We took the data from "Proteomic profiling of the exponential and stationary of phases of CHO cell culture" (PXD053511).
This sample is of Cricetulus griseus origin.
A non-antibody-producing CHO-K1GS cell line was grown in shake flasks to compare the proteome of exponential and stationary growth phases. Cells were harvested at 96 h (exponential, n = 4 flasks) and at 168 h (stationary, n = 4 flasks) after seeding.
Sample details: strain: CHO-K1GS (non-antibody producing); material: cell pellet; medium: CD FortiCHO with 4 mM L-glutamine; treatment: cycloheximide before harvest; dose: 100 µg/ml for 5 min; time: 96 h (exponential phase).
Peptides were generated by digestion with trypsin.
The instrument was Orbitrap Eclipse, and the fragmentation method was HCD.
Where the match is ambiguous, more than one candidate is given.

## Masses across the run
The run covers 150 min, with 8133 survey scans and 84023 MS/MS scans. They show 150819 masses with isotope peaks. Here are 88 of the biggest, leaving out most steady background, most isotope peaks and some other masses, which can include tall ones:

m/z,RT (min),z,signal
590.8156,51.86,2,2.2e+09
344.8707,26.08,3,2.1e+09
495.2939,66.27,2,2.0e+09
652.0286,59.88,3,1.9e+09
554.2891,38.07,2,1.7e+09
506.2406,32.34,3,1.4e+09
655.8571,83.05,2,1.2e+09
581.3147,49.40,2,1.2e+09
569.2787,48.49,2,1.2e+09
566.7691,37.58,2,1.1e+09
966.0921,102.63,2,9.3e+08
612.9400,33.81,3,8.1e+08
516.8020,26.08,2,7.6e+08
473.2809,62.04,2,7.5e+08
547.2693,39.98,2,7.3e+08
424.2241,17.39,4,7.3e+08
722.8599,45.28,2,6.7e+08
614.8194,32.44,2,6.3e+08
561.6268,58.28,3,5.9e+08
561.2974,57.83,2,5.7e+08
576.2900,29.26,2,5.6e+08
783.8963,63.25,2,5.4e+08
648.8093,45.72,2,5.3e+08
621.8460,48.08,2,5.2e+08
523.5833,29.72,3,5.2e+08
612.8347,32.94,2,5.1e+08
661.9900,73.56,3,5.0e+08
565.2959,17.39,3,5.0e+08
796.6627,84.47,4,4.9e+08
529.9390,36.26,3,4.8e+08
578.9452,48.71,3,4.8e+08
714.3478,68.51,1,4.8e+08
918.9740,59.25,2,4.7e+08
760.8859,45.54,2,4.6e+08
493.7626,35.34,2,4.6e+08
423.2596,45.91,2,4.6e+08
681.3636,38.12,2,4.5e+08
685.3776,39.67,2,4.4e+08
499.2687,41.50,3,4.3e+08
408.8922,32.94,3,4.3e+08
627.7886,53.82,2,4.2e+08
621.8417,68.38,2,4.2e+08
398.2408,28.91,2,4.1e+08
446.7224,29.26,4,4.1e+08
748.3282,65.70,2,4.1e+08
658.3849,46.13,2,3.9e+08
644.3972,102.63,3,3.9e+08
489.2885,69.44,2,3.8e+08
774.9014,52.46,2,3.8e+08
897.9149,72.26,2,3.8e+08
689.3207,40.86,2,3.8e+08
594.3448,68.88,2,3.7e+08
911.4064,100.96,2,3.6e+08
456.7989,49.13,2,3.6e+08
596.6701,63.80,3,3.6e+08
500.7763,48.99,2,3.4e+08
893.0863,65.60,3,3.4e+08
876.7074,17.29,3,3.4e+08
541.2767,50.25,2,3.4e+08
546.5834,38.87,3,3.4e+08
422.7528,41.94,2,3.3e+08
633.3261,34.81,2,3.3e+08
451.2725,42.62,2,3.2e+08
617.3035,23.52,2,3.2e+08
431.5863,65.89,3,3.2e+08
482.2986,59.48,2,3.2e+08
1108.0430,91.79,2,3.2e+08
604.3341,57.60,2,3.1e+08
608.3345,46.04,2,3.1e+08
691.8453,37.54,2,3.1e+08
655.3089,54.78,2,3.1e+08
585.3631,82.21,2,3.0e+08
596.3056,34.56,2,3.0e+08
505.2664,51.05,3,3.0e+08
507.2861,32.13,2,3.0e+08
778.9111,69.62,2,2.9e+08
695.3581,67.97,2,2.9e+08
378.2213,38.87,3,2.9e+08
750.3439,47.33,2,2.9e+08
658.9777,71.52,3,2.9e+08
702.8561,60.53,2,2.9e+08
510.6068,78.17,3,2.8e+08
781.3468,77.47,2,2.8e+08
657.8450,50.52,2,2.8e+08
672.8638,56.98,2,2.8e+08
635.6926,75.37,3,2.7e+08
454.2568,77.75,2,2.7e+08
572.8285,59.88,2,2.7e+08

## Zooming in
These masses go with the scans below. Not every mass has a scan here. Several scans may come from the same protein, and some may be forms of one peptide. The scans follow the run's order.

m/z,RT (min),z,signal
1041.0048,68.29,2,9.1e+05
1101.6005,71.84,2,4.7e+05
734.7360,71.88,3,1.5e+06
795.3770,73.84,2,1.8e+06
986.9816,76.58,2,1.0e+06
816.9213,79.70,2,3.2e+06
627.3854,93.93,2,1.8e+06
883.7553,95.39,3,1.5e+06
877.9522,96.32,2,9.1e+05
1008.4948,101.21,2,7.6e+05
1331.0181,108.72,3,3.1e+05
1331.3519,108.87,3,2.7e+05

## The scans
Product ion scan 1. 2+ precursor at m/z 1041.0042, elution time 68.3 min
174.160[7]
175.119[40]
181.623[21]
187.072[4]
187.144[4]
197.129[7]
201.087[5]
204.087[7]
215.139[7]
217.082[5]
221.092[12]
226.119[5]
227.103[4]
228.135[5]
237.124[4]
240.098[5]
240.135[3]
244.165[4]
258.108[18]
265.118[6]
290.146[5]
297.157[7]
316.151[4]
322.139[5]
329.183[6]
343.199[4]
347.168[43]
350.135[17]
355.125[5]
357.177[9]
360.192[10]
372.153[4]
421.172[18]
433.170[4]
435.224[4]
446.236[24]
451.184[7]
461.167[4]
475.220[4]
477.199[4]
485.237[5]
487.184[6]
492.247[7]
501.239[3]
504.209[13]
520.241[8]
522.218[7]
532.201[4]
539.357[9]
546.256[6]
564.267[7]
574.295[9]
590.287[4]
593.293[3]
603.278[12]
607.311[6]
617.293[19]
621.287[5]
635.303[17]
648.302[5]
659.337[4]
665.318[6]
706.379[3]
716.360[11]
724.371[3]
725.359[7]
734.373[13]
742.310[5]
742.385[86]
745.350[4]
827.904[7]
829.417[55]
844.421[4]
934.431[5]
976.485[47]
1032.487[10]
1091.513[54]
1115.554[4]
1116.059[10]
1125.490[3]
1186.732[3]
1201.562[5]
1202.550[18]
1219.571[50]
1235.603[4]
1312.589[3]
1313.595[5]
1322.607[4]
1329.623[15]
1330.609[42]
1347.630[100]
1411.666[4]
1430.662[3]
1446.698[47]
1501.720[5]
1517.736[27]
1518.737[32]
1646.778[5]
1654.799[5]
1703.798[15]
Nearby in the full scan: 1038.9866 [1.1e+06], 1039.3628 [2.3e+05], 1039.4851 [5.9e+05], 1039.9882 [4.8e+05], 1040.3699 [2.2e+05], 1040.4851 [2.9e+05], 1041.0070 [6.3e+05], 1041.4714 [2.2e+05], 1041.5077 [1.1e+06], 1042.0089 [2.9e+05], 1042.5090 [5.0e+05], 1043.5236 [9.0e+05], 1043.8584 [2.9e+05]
Possible peptides: {"LTYGEAVQQDFSPAQVGDR": 0.99}
Source protein: alpha-mannosidase (I79_003606, G3H0F1)
Explained peaks:
  175.119 y1
  187.072 int GE
  187.144 a2
  197.129 b2-H2O
  201.087 int EA
  215.139 b2
  221.092 int YG
  228.135 int VQ
  237.124 int TY-CO
  240.098 int GEA-H2O
  258.108 int GEA
  265.118 int TY
  290.146 y2
  297.157 int PAQ
  322.139 int TYG
  347.168 y3
  350.135 int YGE
  357.177 int GEAV
  360.192 b3-H2O
  372.153 int QQD
  421.172 int YGEA
  435.224 b4
  446.236 y4
  451.184 int TYGE
  546.256 y10²⁺
  564.267 b5
  574.295 y5
  607.311 a6
  617.293 b6-H2O
  635.303 b6
  665.318 y12-H2O²⁺
  706.379 a7
  716.360 b7-H2O
  724.371 y7-H2O
  725.359 y7-NH3
  734.373 b7
  742.385 y7
  829.417 y8
  844.421 b8-H2O
  976.485 y9
  1032.487 prec-NH3²⁺
  1091.513 y10
  1201.562 y11-H2O
  1202.550 y11-NH3
  1219.571 y11
  1329.623 y12-H2O
  1330.609 y12-NH3
  1347.630 y12
  1446.698 y13
  1517.736 y14
  1518.737 y14 isotope
  1646.778 y15
  1703.798 y16

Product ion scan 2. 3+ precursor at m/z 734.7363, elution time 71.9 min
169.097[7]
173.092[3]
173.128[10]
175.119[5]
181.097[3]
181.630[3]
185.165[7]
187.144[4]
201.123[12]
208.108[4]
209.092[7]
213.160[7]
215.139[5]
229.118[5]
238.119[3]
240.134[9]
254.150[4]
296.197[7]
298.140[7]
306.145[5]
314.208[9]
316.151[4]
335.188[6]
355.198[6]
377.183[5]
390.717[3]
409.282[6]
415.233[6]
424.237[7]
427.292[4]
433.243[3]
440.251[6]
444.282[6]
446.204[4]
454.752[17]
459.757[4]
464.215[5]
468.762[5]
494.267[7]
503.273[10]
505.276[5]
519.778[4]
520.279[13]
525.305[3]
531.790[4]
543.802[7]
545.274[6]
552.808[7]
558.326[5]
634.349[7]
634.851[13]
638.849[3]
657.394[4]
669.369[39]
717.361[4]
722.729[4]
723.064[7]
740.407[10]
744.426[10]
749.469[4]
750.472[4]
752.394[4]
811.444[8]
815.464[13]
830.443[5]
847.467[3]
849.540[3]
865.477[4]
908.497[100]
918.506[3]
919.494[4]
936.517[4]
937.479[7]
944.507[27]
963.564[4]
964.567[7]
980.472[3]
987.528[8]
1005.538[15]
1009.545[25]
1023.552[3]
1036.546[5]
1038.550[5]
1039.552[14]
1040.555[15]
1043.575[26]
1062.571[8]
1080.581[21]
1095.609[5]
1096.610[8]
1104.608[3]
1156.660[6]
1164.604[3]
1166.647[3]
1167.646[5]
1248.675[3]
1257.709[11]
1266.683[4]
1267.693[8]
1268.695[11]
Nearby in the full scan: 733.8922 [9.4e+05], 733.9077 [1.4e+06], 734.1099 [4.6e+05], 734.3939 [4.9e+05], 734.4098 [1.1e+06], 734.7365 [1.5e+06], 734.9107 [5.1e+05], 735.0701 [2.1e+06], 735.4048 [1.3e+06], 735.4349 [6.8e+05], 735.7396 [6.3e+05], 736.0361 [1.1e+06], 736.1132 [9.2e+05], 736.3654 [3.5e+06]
Possible peptides: {"QPPASVATLASVATPAAPAASAPR": 0.90}
Source protein: LOW QUALITY PROTEIN: splicing factor, arginine/serine-rich 19 isoform X2 (Scaf1, A0A9J7JUE0)
Explained peaks:
  175.119 y1
  208.108 b2-H2O
  209.092 b2-NH3
  240.134 int PAA
  306.145 b3-NH3
  335.188 y7²⁺
  355.198 int PASV
  377.183 b4-NH3
  454.752 y10²⁺
  464.215 b5-NH3
  505.276 y11²⁺
  531.790 y12-H2O²⁺
  669.369 y7
  740.407 y8
  752.394 b8
  811.444 y9
  847.467 b9-H2O
  865.477 b9
  908.497 y10
  918.506 b10-H2O
  919.494 b10-NH3
  936.517 b10
  1005.538 b11-H2O
  1009.545 y11
  1023.552 b11
  1062.571 y12-H2O
  1080.581 y12
  1104.608 b12-H2O
  1248.675 y14-H2O
  1266.683 y14
Probably co-isolated: TVTAMDVVYALKR/2 at m/z 733.91, with b2 201.123, y6 749.469, y8 963.564, b9 980.472, b11 1164.604

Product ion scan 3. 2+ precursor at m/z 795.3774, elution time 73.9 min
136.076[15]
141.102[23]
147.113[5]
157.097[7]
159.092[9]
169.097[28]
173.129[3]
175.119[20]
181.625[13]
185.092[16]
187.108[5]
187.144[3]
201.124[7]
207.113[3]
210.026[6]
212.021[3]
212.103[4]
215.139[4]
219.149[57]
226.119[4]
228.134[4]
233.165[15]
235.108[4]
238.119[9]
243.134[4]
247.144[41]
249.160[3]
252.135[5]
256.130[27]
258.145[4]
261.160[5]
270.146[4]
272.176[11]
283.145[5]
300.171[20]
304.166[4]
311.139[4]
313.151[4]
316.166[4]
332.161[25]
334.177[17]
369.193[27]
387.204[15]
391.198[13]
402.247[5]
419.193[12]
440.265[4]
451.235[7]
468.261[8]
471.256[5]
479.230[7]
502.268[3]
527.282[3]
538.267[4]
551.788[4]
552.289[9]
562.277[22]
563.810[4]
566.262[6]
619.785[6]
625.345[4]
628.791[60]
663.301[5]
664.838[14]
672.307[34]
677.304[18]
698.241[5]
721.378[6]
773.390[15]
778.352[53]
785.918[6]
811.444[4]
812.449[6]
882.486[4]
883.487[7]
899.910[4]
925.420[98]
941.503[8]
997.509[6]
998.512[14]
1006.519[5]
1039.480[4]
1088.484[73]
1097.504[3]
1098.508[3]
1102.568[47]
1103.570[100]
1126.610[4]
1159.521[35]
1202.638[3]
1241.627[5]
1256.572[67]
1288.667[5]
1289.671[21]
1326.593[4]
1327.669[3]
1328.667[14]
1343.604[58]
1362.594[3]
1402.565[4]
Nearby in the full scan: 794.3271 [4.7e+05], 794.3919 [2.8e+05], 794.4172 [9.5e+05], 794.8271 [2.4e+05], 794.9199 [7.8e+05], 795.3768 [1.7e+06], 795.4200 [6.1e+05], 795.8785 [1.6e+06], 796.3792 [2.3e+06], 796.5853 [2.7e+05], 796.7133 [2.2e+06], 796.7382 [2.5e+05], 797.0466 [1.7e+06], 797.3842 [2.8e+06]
Possible peptides: {"FVSPAYFTDC(+57.02)NLR": 0.99}
Source protein: alpha-mannosidase (I79_003606, G3H0F1)
Explained peaks:
  136.076 Y immonium
  141.102 int PA-CO
  157.097 int SP-CO
  169.097 int PA
  175.119 y1
  185.092 int SP
  187.108 int VS
  207.113 int AY-CO
  219.149 a2
  228.134 int NL
  235.108 int AY
  238.119 int SPA-H2O
  247.144 b2
  256.130 int SPA
  283.145 int YF-CO
  311.139 int YF
  316.166 b3-H2O
  332.161 int PAY
  334.177 b3
  402.247 y3
  419.193 int SPAY
  479.230 int PAYF
  502.268 b5
  562.277 y4
  619.785 y10-H2O²⁺
  628.791 y10²⁺
  663.301 y11-H2O²⁺
  672.307 y11²⁺
  677.304 y5
  778.352 y6
  925.420 y7
  1088.484 y8
  1159.521 y9
  1256.572 y10
  1343.604 y11
Probably co-isolated: FISDKDASVVGFFR/2 at m/z 794.42, with b2 261.160, y5 625.345, y7 811.444, y8 882.486, y9 997.509, y12 1327.669

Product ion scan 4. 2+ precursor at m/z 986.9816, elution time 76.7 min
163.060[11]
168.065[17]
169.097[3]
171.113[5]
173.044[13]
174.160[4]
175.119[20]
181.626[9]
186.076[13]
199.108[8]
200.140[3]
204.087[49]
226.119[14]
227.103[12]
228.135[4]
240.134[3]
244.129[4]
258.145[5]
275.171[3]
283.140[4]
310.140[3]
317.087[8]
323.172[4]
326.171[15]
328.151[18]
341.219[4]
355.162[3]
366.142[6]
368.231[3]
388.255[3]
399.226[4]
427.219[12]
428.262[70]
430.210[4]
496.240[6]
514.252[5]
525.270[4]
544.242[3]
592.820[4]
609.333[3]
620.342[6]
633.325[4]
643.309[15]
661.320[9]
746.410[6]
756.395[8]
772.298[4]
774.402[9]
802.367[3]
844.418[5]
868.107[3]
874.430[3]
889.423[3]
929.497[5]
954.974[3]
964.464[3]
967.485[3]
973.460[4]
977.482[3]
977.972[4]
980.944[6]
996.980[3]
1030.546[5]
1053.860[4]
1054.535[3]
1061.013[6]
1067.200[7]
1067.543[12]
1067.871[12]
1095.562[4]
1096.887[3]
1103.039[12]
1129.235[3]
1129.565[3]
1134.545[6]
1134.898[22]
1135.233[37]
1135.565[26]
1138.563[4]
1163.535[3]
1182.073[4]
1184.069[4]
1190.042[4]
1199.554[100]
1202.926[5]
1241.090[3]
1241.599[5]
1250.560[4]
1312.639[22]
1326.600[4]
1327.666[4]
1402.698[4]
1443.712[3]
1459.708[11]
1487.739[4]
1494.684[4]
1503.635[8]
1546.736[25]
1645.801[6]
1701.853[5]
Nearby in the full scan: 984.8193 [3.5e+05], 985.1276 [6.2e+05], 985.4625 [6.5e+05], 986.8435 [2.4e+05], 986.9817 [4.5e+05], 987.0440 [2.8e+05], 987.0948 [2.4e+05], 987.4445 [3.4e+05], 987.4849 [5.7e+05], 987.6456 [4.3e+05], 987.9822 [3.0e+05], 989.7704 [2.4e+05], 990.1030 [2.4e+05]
Possible peptides: {"TPEVSFLPEEATEDPGVR": 0.99}
Source protein: LOW QUALITY PROTEIN: splicing factor, arginine/serine-rich 19 isoform X2 (Scaf1, A0A9J7JUE0)
Explained peaks:
  171.113 a2
  175.119 y1
  199.108 b2
  227.103 int PE
  310.140 b3-H2O
  326.171 int PEV
  328.151 b3
  399.226 a4
  427.219 b4
  428.262 y4
  496.240 b5-H2O
  514.252 b5
  633.325 a6
  643.309 b6-H2O
  661.320 b6
  746.410 a7
  756.395 b7-H2O
  774.402 b7
  844.418 y8
  973.460 y9
  977.972 prec-H2O²⁺
  1199.554 y11
  1312.639 y12
  1459.708 y13
  1546.736 y14
  1645.801 y15

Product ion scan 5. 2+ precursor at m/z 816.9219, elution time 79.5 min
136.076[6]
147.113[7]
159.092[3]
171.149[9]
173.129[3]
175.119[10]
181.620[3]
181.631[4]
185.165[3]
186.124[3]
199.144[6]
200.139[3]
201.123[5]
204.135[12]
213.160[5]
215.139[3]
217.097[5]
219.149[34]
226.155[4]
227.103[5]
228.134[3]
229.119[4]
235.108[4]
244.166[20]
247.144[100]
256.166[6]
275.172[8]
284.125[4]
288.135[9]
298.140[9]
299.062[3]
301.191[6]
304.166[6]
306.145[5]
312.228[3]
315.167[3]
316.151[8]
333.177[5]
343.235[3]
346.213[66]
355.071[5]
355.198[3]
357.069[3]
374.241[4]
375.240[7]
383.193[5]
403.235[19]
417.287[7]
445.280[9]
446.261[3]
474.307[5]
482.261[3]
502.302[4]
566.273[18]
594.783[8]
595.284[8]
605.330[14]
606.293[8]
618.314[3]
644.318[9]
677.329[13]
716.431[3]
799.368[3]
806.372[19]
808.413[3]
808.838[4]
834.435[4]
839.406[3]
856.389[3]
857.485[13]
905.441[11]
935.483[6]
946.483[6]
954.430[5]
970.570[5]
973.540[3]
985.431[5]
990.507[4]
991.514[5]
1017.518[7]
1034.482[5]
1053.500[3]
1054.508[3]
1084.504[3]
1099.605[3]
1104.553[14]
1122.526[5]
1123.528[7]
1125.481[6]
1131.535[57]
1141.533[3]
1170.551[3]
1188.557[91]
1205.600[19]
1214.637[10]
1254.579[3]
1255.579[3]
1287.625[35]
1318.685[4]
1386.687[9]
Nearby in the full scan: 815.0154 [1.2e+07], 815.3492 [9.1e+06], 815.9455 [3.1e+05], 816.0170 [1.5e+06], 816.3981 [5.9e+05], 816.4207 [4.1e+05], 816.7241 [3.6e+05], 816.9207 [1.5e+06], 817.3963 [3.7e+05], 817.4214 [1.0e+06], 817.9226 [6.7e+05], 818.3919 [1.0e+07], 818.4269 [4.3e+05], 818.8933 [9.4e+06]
Possible peptides: {"VFVVGPEVEAC(+57.02)LEGK": 0.99}
Source protein: LOW QUALITY PROTEIN: splicing factor, arginine/serine-rich 19 isoform X2 (Scaf1, A0A9J7JUE0)
Explained peaks:
  147.113 y1
  171.149 int VV-CO
  186.124 y2-H2O
  199.144 int VV
  201.123 int EV-CO
  204.135 y2
  219.149 a2
  227.103 int PE
  229.119 int EV
  247.144 b2
  256.166 int VVG
  284.125 int GPE
  315.167 y3-H2O
  316.151 y3-NH3
  333.177 y3
  346.213 b3
  383.193 int VGPE
  403.235 int FVVG
  417.287 a4
  445.280 b4
  446.261 y4
  474.307 a5
  502.302 b5
  566.273 y10²⁺
  594.783 y11²⁺
  595.284 y11²⁺ isotope
  606.293 y5
  644.318 y12²⁺
  677.329 y6
  806.372 y7
  808.413 prec-NH3²⁺
  905.441 y8
  1034.482 y9
  1131.535 y10
  1170.551 y11-H2O
  1188.557 y11
  1287.625 y12
  1386.687 y13

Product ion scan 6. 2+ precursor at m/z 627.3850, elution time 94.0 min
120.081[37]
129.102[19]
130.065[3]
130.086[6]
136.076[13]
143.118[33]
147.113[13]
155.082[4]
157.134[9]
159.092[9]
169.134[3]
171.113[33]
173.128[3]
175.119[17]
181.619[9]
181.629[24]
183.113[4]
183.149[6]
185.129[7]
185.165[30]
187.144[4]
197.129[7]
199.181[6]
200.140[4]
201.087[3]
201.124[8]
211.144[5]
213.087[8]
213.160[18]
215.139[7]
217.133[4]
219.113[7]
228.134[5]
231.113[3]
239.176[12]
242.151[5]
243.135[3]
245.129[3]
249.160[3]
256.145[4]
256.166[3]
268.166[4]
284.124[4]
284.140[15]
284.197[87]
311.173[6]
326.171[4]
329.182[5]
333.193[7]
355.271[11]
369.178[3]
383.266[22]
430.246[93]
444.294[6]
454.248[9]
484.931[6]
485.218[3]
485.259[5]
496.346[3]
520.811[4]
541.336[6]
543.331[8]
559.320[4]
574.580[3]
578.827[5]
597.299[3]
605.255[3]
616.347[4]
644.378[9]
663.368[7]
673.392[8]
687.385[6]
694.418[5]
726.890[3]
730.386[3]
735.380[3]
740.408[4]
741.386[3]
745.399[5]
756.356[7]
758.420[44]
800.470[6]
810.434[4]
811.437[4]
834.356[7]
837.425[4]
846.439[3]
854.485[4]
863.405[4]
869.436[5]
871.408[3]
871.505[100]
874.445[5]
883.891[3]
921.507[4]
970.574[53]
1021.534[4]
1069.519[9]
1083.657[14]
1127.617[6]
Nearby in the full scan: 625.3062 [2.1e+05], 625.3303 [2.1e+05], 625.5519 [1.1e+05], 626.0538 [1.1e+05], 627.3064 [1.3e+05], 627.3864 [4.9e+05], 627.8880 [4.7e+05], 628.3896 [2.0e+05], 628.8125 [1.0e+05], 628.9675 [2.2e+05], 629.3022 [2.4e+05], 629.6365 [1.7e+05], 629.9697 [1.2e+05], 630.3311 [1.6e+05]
Possible peptides: {"GLLVINTLPWK": 0.99}
Source protein: alpha-mannosidase (I79_003606, G3H0F1)
Explained peaks:
  129.102 y1-H2O
  130.086 y1-NH3
  143.118 a2
  147.113 y1
  159.092 W immonium
  171.113 b2
  183.149 int LP-CO
  185.165 int LV-CO
  187.144 int TL-CO
  197.129 int TL-H2O
  200.140 int IN-CO
  211.144 int LP
  213.160 int LV
  215.139 int TL
  228.134 int IN
  256.145 int PW-CO
  284.140 int PW
  284.197 b3
  311.173 int INT-H2O
  329.182 int INT
  333.193 y2
  355.271 a4
  383.266 b4
  430.246 y3
  496.346 b5
  543.331 y4
  644.378 y5
  694.418 b7-NH3
  740.408 y6-H2O
  758.420 y6
  854.485 y7-NH3
  871.505 y7
  970.574 y8
  1083.657 y9

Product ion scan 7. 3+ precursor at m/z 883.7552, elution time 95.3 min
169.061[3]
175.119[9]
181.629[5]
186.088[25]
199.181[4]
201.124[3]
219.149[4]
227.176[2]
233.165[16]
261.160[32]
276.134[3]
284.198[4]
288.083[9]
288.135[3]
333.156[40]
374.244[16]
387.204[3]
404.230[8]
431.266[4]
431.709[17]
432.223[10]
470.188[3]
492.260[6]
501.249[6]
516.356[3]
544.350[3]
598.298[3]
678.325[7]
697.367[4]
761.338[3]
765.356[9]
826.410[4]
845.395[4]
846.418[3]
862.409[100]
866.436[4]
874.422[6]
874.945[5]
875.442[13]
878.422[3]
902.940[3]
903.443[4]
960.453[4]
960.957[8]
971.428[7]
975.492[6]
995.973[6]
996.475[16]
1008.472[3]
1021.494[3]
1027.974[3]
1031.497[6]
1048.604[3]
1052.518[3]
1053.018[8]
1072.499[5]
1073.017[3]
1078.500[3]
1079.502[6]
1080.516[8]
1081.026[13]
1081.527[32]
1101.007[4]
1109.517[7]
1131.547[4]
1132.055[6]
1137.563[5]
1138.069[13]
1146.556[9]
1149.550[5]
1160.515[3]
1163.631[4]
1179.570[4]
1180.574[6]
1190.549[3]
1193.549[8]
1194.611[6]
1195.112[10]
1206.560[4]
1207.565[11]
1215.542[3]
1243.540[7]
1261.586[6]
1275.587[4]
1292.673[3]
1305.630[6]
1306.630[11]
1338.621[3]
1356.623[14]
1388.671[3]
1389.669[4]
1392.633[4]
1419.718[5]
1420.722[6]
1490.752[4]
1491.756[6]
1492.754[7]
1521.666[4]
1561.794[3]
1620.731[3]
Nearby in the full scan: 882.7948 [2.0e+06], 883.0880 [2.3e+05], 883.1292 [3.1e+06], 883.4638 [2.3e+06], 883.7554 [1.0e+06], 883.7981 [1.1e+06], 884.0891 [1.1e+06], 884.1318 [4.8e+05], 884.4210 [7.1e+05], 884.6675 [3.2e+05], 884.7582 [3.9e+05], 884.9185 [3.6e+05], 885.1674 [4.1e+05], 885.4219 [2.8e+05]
Possible peptides: {"GQFVPVGGTWVEMDGNLPSGESMVR": 0.99}
Source protein: alpha-mannosidase (I79_003606, G3H0F1)
Explained peaks:
  169.061 b2-NH3
  175.119 y1
  186.088 b2
  333.156 b3
  387.204 int TWV
  404.230 a4
  431.709 y8²⁺
  432.223 b4
  492.260 y4
  598.298 int PVGGTW
  678.325 y6
  761.338 y14²⁺
  765.356 y7
  826.410 b9-NH3
  862.409 y8
  975.492 y9
  1101.007 y21-NH3²⁺
  1109.517 y21²⁺
  1146.556 y11
  1261.586 y12
  1388.671 b13
  1389.669 b13 isotope
  1392.633 y13
  1521.666 y14
  1620.731 y15

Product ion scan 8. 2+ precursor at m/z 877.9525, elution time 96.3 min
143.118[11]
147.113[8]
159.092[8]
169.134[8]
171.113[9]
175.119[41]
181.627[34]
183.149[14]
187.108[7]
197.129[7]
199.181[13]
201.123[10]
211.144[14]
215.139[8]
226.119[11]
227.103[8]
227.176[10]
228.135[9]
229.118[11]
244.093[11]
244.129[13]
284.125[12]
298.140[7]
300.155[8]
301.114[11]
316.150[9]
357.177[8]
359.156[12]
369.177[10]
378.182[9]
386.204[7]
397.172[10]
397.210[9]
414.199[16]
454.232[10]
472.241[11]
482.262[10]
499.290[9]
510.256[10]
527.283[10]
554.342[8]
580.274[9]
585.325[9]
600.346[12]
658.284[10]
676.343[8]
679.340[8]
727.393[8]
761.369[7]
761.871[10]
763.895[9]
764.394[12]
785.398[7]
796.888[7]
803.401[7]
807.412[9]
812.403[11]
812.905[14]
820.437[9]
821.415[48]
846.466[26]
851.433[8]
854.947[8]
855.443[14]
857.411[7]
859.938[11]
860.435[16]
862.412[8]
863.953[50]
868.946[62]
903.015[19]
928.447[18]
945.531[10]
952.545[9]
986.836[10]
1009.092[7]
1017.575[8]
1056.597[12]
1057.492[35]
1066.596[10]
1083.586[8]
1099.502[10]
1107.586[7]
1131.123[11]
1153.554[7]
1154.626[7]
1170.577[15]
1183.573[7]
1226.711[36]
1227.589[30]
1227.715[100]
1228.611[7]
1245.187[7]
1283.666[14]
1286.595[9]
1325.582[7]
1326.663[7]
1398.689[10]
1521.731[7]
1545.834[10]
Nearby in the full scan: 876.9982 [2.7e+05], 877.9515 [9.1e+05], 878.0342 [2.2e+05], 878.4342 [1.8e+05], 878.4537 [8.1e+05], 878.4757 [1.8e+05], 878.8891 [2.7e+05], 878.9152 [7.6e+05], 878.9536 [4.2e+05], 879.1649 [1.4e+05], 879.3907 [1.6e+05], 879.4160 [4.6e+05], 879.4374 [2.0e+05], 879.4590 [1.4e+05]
Possible peptides: not identified
A peptide near this m/z would explain some peaks: LGNELPLAVASTADLIR/2 at m/z 877.00, with b2 171.113, y1 175.119, b4 414.199, b5 527.283, y8 846.466, y9 945.531, y12 1226.711

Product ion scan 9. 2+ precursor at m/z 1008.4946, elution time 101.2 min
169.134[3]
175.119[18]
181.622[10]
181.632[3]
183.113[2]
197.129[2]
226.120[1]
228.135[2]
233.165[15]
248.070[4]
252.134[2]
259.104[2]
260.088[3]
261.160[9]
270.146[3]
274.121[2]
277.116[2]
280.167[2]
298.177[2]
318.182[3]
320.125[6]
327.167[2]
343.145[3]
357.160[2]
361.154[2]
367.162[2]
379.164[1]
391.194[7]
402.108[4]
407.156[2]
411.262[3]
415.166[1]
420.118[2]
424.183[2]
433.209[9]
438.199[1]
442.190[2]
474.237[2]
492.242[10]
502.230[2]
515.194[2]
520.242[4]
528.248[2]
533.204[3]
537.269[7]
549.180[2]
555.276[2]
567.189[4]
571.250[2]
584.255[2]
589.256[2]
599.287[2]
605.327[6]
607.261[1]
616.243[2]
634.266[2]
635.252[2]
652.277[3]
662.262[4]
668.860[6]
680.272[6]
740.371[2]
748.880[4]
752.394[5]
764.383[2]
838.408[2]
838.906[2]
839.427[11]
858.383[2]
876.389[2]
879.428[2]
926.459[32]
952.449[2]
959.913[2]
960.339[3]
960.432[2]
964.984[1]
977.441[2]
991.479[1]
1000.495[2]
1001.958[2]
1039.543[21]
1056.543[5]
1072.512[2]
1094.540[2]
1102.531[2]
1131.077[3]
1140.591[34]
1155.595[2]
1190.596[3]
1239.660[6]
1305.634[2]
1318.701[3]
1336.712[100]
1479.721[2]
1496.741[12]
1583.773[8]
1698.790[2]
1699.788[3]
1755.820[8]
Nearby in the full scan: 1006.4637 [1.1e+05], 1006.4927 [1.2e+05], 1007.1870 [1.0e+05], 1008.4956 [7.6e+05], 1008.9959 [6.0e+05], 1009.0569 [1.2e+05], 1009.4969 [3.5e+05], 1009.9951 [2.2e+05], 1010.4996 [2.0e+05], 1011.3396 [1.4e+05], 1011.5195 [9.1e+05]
Possible peptides: {"LFGDSC(+57.02)PVTLSSFLTSER": 0.99}
Source protein: alpha-mannosidase (I79_003606, G3H0F1)
Explained peaks:
  169.134 int PV-CO
  175.119 y1
  197.129 int PV
  233.165 a2
  248.070 int SC(+57.02)
  260.088 int GDS
  261.160 b2
  280.167 int PVT-H2O
  298.177 int PVT
  318.182 b3
  320.125 int FGD
  357.160 int C(+57.02)PV
  391.194 y3
  407.156 int FGDS
  411.262 int PVTL
  420.118 int GDSC(+57.02)
  433.209 b4
  492.242 y4
  502.230 b5-H2O
  520.242 b5
  605.327 y5
  652.277 a6
  662.262 b6-H2O
  668.860 y12²⁺
  680.272 b6
  748.880 y13²⁺
  752.394 y6
  839.427 y7
  858.383 b8-H2O
  876.389 b8
  926.459 y8
  977.441 b9
  1039.543 y9
  1072.512 b10-H2O
  1140.591 y10
  1239.660 y11
  1318.701 y12-H2O
  1336.712 y12
  1479.721 y13-NH3
  1496.741 y13
  1583.773 y14
  1698.790 y15
  1699.788 y15 isotope
  1755.820 y16

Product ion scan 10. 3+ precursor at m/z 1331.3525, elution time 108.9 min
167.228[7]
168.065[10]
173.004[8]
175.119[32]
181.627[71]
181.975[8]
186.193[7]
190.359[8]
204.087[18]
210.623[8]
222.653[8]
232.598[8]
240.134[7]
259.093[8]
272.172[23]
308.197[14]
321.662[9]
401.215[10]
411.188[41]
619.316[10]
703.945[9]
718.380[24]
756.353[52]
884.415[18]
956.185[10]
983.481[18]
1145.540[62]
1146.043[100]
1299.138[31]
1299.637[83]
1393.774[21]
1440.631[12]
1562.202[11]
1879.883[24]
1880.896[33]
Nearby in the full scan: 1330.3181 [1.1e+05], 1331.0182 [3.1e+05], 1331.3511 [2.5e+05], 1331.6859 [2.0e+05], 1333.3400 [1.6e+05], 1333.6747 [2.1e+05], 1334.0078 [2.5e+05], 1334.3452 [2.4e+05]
Possible peptides: {"VSVEVVTGGGPGLQLPPLPPTDPEIEEGEIVQPEEEPR as its M+2 isotope": 0.60, "other": 0.40}
Source protein: LOW QUALITY PROTEIN: splicing factor, arginine/serine-rich 19 isoform X2 (Scaf1, A0A9J7JUE0), if the peptide is right
Explained peaks:
  175.119 y1
  272.172 y2
  308.197 int LPP
  401.215 y3
  411.188 int PPTD
  756.353 y6
  884.415 y7
  983.481 y8
  1145.540 y20²⁺
  1146.043 y20²⁺ isotope
  1299.138 y23²⁺
  1299.637 y23²⁺ isotope
  1393.774 b15
  1879.883 y16
  1880.896 y16 isotope

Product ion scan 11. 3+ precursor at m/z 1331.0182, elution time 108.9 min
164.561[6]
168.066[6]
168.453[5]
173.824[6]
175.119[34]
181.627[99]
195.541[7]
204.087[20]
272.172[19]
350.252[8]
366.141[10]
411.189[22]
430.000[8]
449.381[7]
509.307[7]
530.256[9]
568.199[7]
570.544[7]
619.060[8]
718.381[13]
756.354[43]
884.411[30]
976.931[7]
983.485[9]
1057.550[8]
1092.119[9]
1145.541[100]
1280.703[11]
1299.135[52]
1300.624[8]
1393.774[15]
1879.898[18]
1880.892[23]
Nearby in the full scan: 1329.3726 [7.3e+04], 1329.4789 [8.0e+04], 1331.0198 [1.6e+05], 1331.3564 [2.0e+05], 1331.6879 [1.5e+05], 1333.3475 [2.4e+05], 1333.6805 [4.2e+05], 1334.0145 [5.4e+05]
Possible peptides: {"VSVEVVTGGGPGLQLPPLPPTDPEIEEGEIVQPEEEPR as its M+1 isotope": 0.90}
Source protein: LOW QUALITY PROTEIN: splicing factor, arginine/serine-rich 19 isoform X2 (Scaf1, A0A9J7JUE0)
Explained peaks:
  175.119 y1
  272.172 y2
  411.189 int PPTD
  509.307 int PGLQL
  530.256 y4
  756.354 y6
  884.411 y7
  983.485 y8
  1145.541 y20²⁺
  1299.135 y23²⁺
  1393.774 b15
  1879.898 y16
  1880.892 y16 isotope

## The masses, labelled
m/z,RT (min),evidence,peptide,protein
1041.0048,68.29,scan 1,LTYGEAVQQDFSPAQVGDR,alpha-mannosidase (G3H0F1)
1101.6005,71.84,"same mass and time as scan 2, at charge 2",QPPASVATLASVATPAAPAASAPR,Scaf1
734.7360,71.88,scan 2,QPPASVATLASVATPAAPAASAPR,Scaf1
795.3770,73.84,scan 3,FVSPAYFTDC(+57.02)NLR,alpha-mannosidase (G3H0F1)
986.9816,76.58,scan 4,TPEVSFLPEEATEDPGVR,Scaf1
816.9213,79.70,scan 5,VFVVGPEVEAC(+57.02)LEGK,Scaf1
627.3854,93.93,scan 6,GLLVINTLPWK,alpha-mannosidase (G3H0F1)
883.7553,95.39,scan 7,GQFVPVGGTWVEMDGNLPSGESMVR,alpha-mannosidase (G3H0F1)
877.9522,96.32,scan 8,no label,-
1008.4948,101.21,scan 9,LFGDSC(+57.02)PVTLSSFLTSER,alpha-mannosidase (G3H0F1)
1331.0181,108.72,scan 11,VSVEVVTGGGPGLQLPPLPPTDPEIEEGEIVQPEEEPR as its M+1 isotope,Scaf1
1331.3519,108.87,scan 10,VSVEVVTGGGPGLQLPPLPPTDPEIEEGEIVQPEEEPR as its M+2 isotope (uncertain),"Scaf1, if the peptide is right"

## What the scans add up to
- Scans 1, 3, 6, 7 and 9: 5 peptides of alpha-mannosidase (I79_003606, G3H0F1). These scans cover residues 47-59, 62-98, 350-374 and 649-659 of its 1093 residues.
- Scans 2, 4, 5 and 11: 4 peptides of LOW QUALITY PROTEIN: splicing factor, arginine/serine-rich 19 isoform X2 (Scaf1, A0A9J7JUE0). These scans cover residues 480-532, 545-568 and 1082-1099 of its 1388 residues. Scan 10 may belong here too.